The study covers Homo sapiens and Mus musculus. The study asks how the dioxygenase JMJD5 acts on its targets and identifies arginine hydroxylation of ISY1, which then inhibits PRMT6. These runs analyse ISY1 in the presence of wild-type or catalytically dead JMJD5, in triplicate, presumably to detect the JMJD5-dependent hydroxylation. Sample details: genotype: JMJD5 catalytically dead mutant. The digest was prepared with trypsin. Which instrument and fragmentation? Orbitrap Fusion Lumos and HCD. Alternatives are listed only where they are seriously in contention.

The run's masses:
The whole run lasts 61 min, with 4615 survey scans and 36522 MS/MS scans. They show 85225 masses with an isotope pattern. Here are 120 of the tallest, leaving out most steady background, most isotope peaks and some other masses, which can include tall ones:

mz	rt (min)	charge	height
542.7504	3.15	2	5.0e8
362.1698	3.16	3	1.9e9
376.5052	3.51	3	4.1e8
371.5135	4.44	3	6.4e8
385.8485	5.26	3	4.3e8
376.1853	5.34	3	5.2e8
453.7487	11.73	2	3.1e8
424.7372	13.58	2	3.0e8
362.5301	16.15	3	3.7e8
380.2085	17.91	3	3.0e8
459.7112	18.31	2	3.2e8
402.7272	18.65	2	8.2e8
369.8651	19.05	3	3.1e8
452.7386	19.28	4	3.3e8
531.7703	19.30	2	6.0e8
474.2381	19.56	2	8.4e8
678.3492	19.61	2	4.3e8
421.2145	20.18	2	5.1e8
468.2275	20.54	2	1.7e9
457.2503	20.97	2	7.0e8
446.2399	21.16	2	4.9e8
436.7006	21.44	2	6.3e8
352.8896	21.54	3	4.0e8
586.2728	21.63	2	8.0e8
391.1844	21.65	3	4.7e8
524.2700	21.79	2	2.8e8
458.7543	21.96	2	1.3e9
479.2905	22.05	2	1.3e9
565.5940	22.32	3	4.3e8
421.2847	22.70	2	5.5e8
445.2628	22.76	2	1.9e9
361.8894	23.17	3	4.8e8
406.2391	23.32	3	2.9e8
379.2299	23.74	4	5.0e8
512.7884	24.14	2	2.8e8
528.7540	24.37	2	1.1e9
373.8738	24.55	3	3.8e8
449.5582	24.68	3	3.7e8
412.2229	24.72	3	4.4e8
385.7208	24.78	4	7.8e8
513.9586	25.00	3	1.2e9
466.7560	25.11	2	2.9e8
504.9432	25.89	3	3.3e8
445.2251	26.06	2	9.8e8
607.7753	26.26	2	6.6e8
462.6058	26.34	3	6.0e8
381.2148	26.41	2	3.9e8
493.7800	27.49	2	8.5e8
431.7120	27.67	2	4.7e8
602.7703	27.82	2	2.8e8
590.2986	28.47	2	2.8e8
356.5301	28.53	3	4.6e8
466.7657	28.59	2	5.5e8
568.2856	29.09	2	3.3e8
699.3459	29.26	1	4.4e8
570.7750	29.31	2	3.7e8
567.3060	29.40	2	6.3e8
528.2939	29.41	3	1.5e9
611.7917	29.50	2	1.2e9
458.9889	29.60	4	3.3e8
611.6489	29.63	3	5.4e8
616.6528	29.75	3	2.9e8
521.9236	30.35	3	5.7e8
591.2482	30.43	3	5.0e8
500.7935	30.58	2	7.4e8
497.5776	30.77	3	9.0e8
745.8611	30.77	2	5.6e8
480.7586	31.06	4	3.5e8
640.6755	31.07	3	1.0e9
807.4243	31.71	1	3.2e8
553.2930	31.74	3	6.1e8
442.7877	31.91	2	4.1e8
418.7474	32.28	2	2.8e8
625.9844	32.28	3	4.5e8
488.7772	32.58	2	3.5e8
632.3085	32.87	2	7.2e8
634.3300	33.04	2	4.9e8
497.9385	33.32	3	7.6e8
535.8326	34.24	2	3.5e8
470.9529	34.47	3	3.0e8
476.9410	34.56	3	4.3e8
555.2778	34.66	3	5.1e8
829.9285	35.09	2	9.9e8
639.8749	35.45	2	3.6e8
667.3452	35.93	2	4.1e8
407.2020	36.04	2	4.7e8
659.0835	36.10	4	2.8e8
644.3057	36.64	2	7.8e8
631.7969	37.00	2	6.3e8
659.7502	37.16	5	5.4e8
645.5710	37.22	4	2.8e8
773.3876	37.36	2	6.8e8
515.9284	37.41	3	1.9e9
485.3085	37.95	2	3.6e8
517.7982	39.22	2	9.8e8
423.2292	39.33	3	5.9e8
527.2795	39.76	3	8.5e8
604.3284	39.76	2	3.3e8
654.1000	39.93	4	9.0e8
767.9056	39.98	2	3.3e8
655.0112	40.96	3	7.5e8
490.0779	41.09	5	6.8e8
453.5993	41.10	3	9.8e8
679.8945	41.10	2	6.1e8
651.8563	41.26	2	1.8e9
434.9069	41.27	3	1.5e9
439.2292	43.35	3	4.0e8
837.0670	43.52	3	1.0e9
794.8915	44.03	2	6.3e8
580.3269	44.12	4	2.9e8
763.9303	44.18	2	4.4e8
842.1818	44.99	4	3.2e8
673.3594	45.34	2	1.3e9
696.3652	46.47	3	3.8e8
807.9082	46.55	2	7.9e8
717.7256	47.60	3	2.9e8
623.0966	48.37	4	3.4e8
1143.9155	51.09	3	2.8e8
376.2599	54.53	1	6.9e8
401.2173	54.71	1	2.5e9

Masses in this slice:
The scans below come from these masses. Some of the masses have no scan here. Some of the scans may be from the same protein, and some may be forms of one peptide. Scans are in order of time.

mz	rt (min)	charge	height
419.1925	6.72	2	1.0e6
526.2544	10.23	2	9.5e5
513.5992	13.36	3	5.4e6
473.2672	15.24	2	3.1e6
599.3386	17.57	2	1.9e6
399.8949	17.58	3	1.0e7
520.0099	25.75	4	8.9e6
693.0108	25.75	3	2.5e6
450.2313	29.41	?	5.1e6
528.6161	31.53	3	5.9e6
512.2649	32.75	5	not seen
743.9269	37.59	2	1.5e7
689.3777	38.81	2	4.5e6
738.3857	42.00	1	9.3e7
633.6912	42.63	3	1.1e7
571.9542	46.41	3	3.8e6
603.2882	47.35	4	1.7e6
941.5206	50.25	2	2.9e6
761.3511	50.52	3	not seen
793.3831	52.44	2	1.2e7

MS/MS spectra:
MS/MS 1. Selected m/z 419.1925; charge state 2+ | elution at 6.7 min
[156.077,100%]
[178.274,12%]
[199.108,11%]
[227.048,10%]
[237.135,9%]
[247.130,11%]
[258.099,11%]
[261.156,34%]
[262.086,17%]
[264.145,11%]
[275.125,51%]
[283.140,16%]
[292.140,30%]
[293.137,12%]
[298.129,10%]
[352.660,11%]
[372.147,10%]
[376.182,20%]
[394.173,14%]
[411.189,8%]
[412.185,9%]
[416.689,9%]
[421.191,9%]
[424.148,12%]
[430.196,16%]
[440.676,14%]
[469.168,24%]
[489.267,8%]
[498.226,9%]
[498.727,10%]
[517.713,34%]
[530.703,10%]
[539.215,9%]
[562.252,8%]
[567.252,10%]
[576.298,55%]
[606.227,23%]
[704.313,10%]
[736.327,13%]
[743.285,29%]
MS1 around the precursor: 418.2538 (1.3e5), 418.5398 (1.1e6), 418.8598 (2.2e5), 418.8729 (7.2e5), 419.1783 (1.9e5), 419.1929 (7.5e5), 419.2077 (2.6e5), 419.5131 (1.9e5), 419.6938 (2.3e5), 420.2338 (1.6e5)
Matched peaks: 261.156 (y2 +NK); 376.182 (y3 +D); 489.267 (y4 +I); 576.298 (y5 +S); 736.327 (y6 +C(+57.02)); 262.086 (b2 +TC(+57.02)); 430.196 (internal SIDN)
Sequences that fit:
- TC(+57.02)SIDNK (very high)

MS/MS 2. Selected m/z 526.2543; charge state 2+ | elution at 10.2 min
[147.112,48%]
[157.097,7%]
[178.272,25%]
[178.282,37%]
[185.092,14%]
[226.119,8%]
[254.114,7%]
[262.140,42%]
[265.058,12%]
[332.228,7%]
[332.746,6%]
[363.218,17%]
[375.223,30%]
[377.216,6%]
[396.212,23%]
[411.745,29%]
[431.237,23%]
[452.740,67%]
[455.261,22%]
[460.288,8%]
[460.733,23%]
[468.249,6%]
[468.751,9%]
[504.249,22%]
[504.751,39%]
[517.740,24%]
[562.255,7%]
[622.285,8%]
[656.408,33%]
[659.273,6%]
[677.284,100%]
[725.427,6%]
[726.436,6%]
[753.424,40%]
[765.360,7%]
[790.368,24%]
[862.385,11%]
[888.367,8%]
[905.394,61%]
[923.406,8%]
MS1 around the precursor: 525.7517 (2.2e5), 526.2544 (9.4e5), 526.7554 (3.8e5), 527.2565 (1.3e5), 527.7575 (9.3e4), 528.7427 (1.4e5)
Matched peaks: 147.112 (y1 +K); 262.140 (y2 +D); 375.223 (y3 +L); 765.360 (y7); 562.255 (b5); 677.284 (b6 +D); 790.368 (b7 +L); 905.394 (b8 +D); 659.273 (b6-H2O); 888.367 (b8-NH3); 517.740 (prec-NH3++)
Sequences that fit:
- (+43.01)-SRSTSDLDK (high)

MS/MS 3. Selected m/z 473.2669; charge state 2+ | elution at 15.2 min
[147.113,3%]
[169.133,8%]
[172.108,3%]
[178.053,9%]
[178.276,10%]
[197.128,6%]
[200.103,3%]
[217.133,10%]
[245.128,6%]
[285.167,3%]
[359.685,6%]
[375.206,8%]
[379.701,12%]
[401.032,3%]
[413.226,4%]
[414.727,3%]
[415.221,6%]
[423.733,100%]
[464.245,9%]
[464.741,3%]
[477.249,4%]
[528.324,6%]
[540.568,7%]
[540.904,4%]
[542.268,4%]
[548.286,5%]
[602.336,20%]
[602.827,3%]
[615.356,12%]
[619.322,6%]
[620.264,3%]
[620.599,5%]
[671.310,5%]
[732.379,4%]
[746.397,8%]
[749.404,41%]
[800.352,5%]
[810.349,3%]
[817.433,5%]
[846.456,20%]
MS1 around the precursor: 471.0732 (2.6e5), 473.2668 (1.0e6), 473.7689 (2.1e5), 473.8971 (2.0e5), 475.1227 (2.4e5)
Matched peaks: 147.113 (y1 +K); 602.336 (y5); 749.404 (y6 +F); 375.206 (y6++); 846.456 (y7 +P); 423.733 (y7++); 197.128 (b2 +VP); 732.379 (y6-NH3); 415.221 (y7-NH3++); 169.133 (a2); 217.133 (internal PF-CO); 245.128 (internal PF)
Sequences that fit:
- VPFQNRGK (very high)

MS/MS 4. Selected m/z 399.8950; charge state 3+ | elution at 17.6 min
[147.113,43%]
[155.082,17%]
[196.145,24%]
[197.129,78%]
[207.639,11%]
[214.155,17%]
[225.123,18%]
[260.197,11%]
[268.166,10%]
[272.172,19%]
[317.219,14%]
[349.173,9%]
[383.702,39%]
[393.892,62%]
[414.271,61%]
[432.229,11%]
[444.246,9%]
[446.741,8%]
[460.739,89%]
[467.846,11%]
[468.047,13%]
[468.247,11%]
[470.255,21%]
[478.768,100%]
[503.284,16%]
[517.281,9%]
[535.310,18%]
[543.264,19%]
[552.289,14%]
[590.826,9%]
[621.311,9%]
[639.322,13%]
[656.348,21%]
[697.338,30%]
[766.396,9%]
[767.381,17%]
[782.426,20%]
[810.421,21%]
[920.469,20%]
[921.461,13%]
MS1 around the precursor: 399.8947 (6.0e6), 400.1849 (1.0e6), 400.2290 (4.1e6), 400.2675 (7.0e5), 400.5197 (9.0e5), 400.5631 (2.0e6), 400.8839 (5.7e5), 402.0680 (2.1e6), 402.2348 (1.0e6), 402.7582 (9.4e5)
Matched peaks: 147.113 (y1 +K); 260.197 (y2 +I); 317.219 (y3 +G); 414.271 (y4 +P); 207.639 (y4++); 478.768 (y9++); 535.310 (y10++ +L); 656.348 (b6); 470.255 (y9-NH3++); 225.123 (b2-NH3); 552.289 (b5-NH3); 639.322 (b6-NH3); 766.396 (b7-H2O); 767.381 (b7-NH3); 383.702 (b7-H2O++); 432.229 (b8-H2O++); 920.469 (b9-H2O); 921.461 (b9-NH3); 460.739 (b9-H2O++); 517.281 (b10-H2O++); 214.155 (a2); 393.892 (prec-H2O+++); 155.082 (internal PG); 268.166 (internal PGI)
Sequences that fit:
- QLGNRSQPGIK (very high)

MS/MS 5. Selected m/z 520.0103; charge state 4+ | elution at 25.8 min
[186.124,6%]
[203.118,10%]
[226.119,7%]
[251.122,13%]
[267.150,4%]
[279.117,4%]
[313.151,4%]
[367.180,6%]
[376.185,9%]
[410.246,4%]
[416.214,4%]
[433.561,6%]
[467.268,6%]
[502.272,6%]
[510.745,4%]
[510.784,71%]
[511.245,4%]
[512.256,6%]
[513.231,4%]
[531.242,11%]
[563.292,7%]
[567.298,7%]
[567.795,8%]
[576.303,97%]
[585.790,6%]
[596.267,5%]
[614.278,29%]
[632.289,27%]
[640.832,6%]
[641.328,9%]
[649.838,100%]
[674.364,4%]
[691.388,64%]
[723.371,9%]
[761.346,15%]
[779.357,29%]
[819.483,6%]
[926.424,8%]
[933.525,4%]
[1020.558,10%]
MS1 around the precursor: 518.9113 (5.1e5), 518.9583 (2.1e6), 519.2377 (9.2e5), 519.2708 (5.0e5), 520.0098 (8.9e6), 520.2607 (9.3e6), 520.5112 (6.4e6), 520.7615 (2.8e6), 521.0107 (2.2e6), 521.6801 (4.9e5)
Matched peaks: 691.388 (y5); 819.483 (y6 +K); 410.246 (y6++); 933.525 (y7 +N); 467.268 (y7++); 1020.558 (y8 +S); 510.784 (y8++); 576.303 (y9++ +M); 649.838 (y10++ +F); 433.561 (y10+++); 723.371 (y11++ +F); 186.124 (b2 +GK); 416.214 (b4 +TE); 531.242 (b5 +D); 632.289 (b6 +T); 779.357 (b7 +F); 926.424 (b8 +F); 674.364 (y5-NH3); 502.272 (y8-NH3++); 567.298 (y9-H2O++); 567.795 (y9-NH3++); 640.832 (y10-H2O++); 641.328 (y10-NH3++); 513.231 (b5-H2O); 614.278 (b6-H2O); 761.346 (b7-H2O); 226.119 (internal PQ); 251.122 (internal FM-CO); 279.117 (internal FM)
Sequences that fit:
- GKTEDTFFMSNKPQRYK (very high)

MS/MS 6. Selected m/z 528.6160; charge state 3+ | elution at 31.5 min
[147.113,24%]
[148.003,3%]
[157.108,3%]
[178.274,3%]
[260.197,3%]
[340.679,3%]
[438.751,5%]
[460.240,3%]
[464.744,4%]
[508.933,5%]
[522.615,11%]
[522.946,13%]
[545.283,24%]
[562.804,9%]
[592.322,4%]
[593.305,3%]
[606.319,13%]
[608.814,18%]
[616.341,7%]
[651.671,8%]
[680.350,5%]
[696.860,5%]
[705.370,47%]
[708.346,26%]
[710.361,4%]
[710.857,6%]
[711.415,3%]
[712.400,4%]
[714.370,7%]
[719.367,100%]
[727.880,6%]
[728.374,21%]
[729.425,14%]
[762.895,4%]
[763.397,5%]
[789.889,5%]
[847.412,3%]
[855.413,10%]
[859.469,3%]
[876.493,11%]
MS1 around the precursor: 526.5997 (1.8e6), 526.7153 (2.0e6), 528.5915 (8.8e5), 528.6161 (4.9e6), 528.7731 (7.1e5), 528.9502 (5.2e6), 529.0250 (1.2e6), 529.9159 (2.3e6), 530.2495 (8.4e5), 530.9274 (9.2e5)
Matched peaks: 147.113 (y1 +K); 460.240 (y4 +SPE); 616.341 (y5 +R); 729.425 (y6 +I); 876.493 (y7 +F); 438.751 (y7++); 714.370 (y12++); 545.283 (b5); 708.346 (b6 +Y); 855.413 (b7 +F); 562.804 (b9++ +IR); 606.319 (b10++ +S); 719.367 (b12++ +PE); 711.415 (y6-H2O); 712.400 (y6-NH3); 859.469 (y7-NH3); 705.370 (y12-H2O++); 710.361 (b12-H2O++); 710.857 (b12-NH3++); 680.350 (a6); 522.615 (prec-H2O+++); 522.946 (prec-H2O+++ M+1)
Sequences that fit:
- RPSFGYFIRSPEK (very high)

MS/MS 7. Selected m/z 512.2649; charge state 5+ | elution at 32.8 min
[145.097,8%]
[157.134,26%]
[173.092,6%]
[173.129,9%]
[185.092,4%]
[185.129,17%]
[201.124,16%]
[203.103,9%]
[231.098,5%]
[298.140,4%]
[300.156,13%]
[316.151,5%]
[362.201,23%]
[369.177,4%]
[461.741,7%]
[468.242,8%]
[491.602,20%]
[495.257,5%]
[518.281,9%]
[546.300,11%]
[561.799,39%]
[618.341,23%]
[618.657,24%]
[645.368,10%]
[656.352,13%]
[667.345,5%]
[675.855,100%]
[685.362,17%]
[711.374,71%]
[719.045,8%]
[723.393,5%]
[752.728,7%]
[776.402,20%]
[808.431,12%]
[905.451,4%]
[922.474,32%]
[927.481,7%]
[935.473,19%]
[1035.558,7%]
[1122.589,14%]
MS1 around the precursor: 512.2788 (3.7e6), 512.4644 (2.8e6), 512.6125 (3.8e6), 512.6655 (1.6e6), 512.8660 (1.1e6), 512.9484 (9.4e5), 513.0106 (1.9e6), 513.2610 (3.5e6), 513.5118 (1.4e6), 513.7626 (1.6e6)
Matched peaks: 723.393 (y5); 362.201 (y5++); 935.473 (y7 +PD); 468.242 (y7++); 776.402 (y12++); 927.481 (y15++ +SSK); 618.657 (y15+++); 656.352 (y16+++ +L); 685.362 (y17+++ +S); 719.045 (y18+++ +T); 752.728 (y19+++ +T); 173.092 (b2 +AT); 145.097 (a2)
Sequences that fit:
- ATETTSLSSKPEYVKPDFRWSK (high)

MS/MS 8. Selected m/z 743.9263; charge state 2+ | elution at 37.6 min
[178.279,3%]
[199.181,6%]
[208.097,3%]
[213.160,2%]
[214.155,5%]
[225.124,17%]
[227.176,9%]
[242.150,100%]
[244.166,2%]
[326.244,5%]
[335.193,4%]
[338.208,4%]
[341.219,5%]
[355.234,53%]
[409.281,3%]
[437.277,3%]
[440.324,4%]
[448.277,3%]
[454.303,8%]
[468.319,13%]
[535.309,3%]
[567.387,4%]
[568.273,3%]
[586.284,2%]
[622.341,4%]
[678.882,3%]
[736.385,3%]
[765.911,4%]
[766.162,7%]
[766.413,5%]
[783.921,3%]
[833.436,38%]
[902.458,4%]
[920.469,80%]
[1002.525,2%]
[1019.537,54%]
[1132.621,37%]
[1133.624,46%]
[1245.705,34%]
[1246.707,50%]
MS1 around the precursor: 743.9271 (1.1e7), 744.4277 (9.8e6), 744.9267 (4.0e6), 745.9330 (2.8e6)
Matched peaks: 335.193 (y3 +STK); 448.277 (y4 +L); 535.309 (y5 +S); 622.341 (y6 +S); 736.385 (y7 +N); 833.436 (y8 +P); 920.469 (y9 +S); 1019.537 (y10 +V); 1132.621 (y11 +L); 1245.705 (y12 +I); 242.150 (b2 +LQ); 355.234 (b3 +I); 468.319 (b4 +L); 567.387 (b5 +V); 902.458 (y9-H2O); 225.124 (b2-NH3); 338.208 (b3-NH3); 214.155 (a2); 440.324 (a4); 199.181 (internal IL-CO); 213.160 (internal LV); 227.176 (internal IL); 326.244 (internal ILV); 454.303 (internal QILV); 586.284 (internal PNSSLS); 1133.624 (y11 M+1); 1246.707 (y12 M+1)
Sequences that fit:
- LQILVSPNSSLSTK (very high)

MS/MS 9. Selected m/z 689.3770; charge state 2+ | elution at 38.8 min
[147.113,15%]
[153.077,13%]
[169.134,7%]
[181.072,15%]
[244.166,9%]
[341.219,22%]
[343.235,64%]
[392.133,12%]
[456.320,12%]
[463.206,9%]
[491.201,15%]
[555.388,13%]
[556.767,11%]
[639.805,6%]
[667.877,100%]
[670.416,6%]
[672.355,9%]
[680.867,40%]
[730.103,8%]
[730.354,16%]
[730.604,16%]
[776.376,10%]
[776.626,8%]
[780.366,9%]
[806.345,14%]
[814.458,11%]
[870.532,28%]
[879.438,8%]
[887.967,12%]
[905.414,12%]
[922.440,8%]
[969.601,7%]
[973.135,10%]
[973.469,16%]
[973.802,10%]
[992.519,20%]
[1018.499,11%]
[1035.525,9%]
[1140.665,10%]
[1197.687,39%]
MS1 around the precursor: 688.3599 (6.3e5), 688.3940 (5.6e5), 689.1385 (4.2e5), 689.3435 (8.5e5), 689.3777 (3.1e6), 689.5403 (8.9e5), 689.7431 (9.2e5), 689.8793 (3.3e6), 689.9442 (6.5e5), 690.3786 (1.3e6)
Matched peaks: 147.113 (y1 +K); 343.235 (y3 +PV); 456.320 (y4 +L); 555.388 (y5 +V); 670.416 (y6 +D); 870.532 (y8 +SL); 969.601 (y9 +V); 1140.665 (y11 +GN); 1197.687 (y12 +G); 181.072 (b1 +(+43.01)-H); 922.440 (b9); 1035.525 (b10 +L); 392.133 (b4-NH3); 491.201 (b5-NH3); 806.345 (b8-NH3); 905.414 (b9-NH3); 1018.499 (b10-NH3); 153.077 (a1); 680.867 (prec-NH3++)
Sequences that fit:
- (+43.01)-HGGNVSLDVLPVK (high)

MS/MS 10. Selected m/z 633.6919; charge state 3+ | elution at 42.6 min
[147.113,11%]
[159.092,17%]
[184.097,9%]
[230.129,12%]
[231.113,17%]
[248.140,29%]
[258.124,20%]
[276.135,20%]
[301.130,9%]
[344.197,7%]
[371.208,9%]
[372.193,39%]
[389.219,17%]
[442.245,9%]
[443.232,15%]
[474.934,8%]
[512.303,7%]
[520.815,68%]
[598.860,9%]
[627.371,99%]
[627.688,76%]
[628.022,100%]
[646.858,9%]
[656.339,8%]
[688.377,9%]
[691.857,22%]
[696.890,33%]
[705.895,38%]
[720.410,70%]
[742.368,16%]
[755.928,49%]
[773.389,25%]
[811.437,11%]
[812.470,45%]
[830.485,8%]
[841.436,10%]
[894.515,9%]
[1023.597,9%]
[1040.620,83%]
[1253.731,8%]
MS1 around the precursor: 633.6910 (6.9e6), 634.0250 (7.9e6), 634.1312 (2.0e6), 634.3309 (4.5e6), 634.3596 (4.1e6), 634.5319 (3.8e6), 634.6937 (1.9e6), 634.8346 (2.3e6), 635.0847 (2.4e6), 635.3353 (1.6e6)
Matched peaks: 147.113 (y1 +K); 830.485 (y7); 1040.620 (y9 +PL); 520.815 (y9++); 598.860 (y11++ +GV); 1253.731 (y12 +G); 627.371 (y12++); 720.410 (y13++ +W); 755.928 (y14++ +A); 812.470 (y15++ +L); 276.135 (b2 +QF); 389.219 (b3 +L); 1023.597 (y9-NH3); 512.303 (y9-NH3++); 258.124 (b2-H2O); 371.208 (b3-H2O); 372.193 (b3-NH3); 442.245 (b4-H2O); 443.232 (b4-NH3); 742.368 (b7-H2O); 841.436 (b8-H2O); 248.140 (a2); 627.688 (prec-H2O+++); 628.022 (prec-NH3+++); 301.130 (internal WGG); 159.092 (Imm-W)
Sequences that fit:
- QFLAWGGVPLGRTQLQK (very high)

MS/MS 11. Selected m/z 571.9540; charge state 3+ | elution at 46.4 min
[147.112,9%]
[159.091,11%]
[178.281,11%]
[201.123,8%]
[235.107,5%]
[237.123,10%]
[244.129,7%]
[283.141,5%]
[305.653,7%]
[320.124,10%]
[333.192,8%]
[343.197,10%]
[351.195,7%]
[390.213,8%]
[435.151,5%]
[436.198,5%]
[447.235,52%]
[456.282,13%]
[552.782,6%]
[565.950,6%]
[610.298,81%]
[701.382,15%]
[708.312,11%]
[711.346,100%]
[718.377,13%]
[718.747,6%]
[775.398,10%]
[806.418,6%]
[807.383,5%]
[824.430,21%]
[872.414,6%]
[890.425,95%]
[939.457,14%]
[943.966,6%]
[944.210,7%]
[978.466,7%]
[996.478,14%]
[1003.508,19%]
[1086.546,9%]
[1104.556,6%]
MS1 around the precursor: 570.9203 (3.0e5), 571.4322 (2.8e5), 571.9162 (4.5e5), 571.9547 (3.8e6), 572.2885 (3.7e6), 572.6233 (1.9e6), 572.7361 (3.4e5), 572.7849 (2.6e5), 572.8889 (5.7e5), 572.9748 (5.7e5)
Matched peaks: 147.112 (y1 +K); 333.192 (y2 +W); 390.213 (y3 +G); 447.235 (y4 +G); 610.298 (y5 +Y); 305.653 (y5++); 711.346 (y6 +T); 824.430 (y7 +L); 939.457 (y8 +D); 996.478 (y9 +G); 244.129 (b2 +KD); 343.197 (b3 +V); 456.282 (b4 +L); 718.377 (b6 +DF); 775.398 (b7 +G); 890.425 (b8 +D); 1003.508 (b9 +L); 1104.556 (b10 +T); 552.782 (b10++); 806.418 (y7-H2O); 978.466 (y9-H2O); 872.414 (b8-H2O); 1086.546 (b10-H2O); 565.950 (prec-H2O+++); 320.124 (internal DFG); 435.151 (internal DFGD); 159.091 (Imm-W)
Sequences that fit:
- KDVLDFGDLTYGGWK (very high)

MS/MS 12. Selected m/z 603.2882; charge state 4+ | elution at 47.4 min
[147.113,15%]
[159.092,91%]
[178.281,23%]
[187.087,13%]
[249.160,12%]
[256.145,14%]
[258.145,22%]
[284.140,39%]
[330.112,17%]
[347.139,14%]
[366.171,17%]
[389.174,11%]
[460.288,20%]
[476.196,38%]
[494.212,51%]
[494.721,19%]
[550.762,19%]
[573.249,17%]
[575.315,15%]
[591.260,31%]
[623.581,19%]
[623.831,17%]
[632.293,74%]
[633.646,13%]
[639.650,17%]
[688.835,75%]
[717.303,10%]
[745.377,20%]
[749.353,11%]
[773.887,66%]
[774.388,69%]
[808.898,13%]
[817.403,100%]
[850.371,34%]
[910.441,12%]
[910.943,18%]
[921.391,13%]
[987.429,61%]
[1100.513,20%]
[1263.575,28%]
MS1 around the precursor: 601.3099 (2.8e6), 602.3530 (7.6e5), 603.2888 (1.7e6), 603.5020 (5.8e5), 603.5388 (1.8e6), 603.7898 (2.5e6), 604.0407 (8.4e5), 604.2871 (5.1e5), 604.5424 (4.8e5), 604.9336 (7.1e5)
Matched peaks: 147.113 (y1 +K); 460.288 (y4 +GQK); 575.315 (y5 +D); 850.371 (y7 +C(+57.02)D); 987.429 (y8 +H); 1100.513 (y9 +I); 550.762 (y9++); 1263.575 (y10 +Y); 632.293 (y10++); 688.835 (y11++ +I); 745.377 (y12++ +L); 773.887 (y13++ +G); 817.403 (y14++ +S); 910.441 (y15++ +W); 639.650 (y16+++ +P); 347.139 (b3 +QSM); 494.212 (b4 +F); 591.260 (b5 +P); 921.391 (b8 +WSG); 808.898 (y14-NH3++); 330.112 (b3-NH3); 476.196 (b4-H2O); 573.249 (b5-H2O); 256.145 (internal PW-CO); 258.145 (internal SGL); 284.140 (internal PW); 159.092 (Imm-W); 774.388 (y13++ M+1); 910.943 (y15++ M+1)
Sequences that fit:
- QSMFPWSGLIYIHC(+57.02)DDGQKK (very high)

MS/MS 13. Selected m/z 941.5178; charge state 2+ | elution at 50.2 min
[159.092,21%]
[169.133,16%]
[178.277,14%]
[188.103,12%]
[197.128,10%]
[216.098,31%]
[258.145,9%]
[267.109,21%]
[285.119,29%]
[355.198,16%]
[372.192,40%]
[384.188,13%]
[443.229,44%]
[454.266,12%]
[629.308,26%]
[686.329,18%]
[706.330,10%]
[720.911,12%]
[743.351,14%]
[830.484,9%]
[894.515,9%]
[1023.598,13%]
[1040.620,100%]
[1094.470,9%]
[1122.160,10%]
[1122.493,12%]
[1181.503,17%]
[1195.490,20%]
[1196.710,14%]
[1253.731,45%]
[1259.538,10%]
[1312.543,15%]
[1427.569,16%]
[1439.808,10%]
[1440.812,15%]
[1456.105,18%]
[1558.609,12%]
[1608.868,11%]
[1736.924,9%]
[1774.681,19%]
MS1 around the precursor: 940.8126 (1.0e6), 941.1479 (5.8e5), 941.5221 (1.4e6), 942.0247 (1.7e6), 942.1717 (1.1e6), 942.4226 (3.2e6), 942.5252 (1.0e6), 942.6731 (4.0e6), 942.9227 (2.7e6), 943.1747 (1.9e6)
Against scan 10, the neutral mass is about 17.03 Da lighter. Recurring here: that scan's y7, y9 and y12. Shifted by that mass: scan 10's b3 to 372.192.
Matched peaks: 830.484 (y7); 1040.620 (y9 +PL); 1196.710 (y11 +GV); 1253.731 (y12 +G); 1439.808 (y13 +W); 372.192 (b3 +(-17.03)-QFL); 443.229 (b4 +A); 629.308 (b5 +W); 686.329 (b6 +G); 743.351 (b7 +G); 258.145 (y2-NH3); 1023.598 (y9-NH3); 169.133 (internal VP-CO); 197.128 (internal VP); 159.092 (Imm-W); 1440.812 (y13 M+1)
Sequences that fit:
- (-17.03)-QFLAWGGVPLGRTQLQK (high)
Further peaks fit a co-eluting peptide: NTSVPVSAVFMDKPEEFISEMDMSC(+57.02)EVNEC(+57.02)RK/4 at m/z 942.17, with 216.098 (b2); 706.330 (y5); 1094.470 (y8); 1181.503 (y9); 1312.543 (y10); 1427.569 (y11); 1558.609 (y12); 1774.681 (y14)

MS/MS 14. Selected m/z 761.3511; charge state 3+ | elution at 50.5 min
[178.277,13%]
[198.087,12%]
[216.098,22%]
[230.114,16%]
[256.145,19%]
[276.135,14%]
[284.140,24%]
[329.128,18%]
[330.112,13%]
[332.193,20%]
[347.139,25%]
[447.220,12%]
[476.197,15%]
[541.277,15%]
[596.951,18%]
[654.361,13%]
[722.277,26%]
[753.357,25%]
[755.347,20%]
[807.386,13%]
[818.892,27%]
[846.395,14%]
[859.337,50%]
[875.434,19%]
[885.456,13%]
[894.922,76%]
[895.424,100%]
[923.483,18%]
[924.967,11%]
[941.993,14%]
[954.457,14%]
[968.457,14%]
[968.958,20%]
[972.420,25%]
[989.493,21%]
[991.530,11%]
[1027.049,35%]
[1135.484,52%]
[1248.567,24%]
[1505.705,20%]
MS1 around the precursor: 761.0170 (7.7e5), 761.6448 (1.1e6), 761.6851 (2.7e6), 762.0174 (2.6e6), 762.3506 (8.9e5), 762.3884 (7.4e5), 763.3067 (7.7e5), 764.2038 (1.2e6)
Relative to scan 12, this peptide measures about 128.09 Da lighter. Recurring here: that scan's b3. Moved by the same mass: that scan's y4 to 332.193 (y3 here), y5 to 447.220 (y4 here), y7 to 722.277 (y6 here), y8 to 859.337 (y7 here), y9 to 972.420 (y8 here).
Matched peaks: 332.193 (y3 +GQK); 447.220 (y4 +D); 722.277 (y6 +C(+57.02)D); 859.337 (y7 +H); 972.420 (y8 +I); 1135.484 (y9 +Y); 1248.567 (y10 +I); 1505.705 (y13 +SGL); 753.357 (y13++); 846.395 (y14++ +W); 894.922 (y15++ +P); 968.457 (y16++ +F); 216.098 (b2 +QS); 347.139 (b3 +M); 198.087 (b2-H2O); 329.128 (b3-H2O); 330.112 (b3-NH3); 476.197 (b4-H2O); 755.347 (prec-H2O+++); 256.145 (internal PW-CO); 284.140 (internal PW); 541.277 (internal PWSGL); 654.361 (internal PWSGLI); 895.424 (y15++ M+1); 968.958 (y16++ M+1)
Sequences that fit:
- QSMFPWSGLIYIHC(+57.02)DDGQK (very high)

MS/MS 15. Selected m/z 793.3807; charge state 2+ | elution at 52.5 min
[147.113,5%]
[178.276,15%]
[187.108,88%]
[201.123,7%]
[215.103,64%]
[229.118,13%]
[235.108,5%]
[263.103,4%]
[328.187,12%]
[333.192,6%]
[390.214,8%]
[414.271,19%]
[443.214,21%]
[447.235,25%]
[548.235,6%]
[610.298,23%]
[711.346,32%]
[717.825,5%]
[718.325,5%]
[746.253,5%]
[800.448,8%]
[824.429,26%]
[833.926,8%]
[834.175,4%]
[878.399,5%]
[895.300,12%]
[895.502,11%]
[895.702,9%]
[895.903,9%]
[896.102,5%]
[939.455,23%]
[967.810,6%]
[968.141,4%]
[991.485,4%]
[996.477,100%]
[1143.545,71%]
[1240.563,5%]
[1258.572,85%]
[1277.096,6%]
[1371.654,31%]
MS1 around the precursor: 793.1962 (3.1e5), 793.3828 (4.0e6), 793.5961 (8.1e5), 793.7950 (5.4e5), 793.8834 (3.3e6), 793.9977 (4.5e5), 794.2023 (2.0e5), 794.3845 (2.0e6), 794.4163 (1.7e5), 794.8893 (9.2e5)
Relative to scan 11, the neutral mass is about 128.09 Da lighter. The peaks in common include that scan's y2, y3, y4, y5, y6, y7, y8 and y9. Moved by the same mass: that scan's b3 to 215.103 (b2 here), b4 to 328.187 (b3 here).
Matched peaks: 147.113 (y1 +K); 333.192 (y2 +W); 390.214 (y3 +G); 447.235 (y4 +G); 610.298 (y5 +Y); 711.346 (y6 +T); 824.429 (y7 +L); 939.455 (y8 +D); 996.477 (y9 +G); 1143.545 (y10 +F); 1258.572 (y11 +D); 1371.654 (y12 +L); 215.103 (b2 +DV); 328.187 (b3 +L); 443.214 (b4 +D); 1240.563 (y11-H2O); 187.108 (a2); 201.123 (internal LD-CO); 229.118 (internal LD); 235.108 (internal DF-CO); 263.103 (internal DF)
Sequences that fit:
- DVLDFGDLTYGGWK (very high)

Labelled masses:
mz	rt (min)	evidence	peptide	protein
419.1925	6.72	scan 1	TC(+57.02)SIDNK	CEP192
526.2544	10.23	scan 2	(+43.01)-SRSTSDLDK	CEP192
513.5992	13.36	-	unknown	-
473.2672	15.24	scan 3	VPFQNRGK	CEP192
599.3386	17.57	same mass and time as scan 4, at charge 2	QLGNRSQPGIK	CEP192
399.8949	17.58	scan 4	QLGNRSQPGIK	CEP192
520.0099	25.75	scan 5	GKTEDTFFMSNKPQRYK	CEP192
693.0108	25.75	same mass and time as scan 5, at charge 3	GKTEDTFFMSNKPQRYK	CEP192
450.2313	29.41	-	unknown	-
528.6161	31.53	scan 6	RPSFGYFIRSPEK	CEP192
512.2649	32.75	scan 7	ATETTSLSSKPEYVKPDFRWSK	CEP192
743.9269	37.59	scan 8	LQILVSPNSSLSTK	CEP192
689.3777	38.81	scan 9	(+43.01)-HGGNVSLDVLPVK	CEP192
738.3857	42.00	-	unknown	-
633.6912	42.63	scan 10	QFLAWGGVPLGRTQLQK	CEP192
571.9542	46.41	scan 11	KDVLDFGDLTYGGWK	CEP192
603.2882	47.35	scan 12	QSMFPWSGLIYIHC(+57.02)DDGQKK	CEP192
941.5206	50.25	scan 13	(-17.03)-QFLAWGGVPLGRTQLQK	CEP192
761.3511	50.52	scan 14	QSMFPWSGLIYIHC(+57.02)DDGQK	CEP192
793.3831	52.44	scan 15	DVLDFGDLTYGGWK	CEP192

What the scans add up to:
- Scans 1, 2, 3, 4, 5, 6, 7, 8, 9, 10, 11, 12, 13, 14 and 15: 14 peptides of Centrosomal protein of 192 kDa (CEP192, Q8TEP8). These scans cover residues 563-571, 603-615, 686-702, 881-887, 1094-1101, 1117-1138, 1502-1516, 1770-1786, 1860-1870, 2093-2105 and 2189-2222 of its 2537 residues.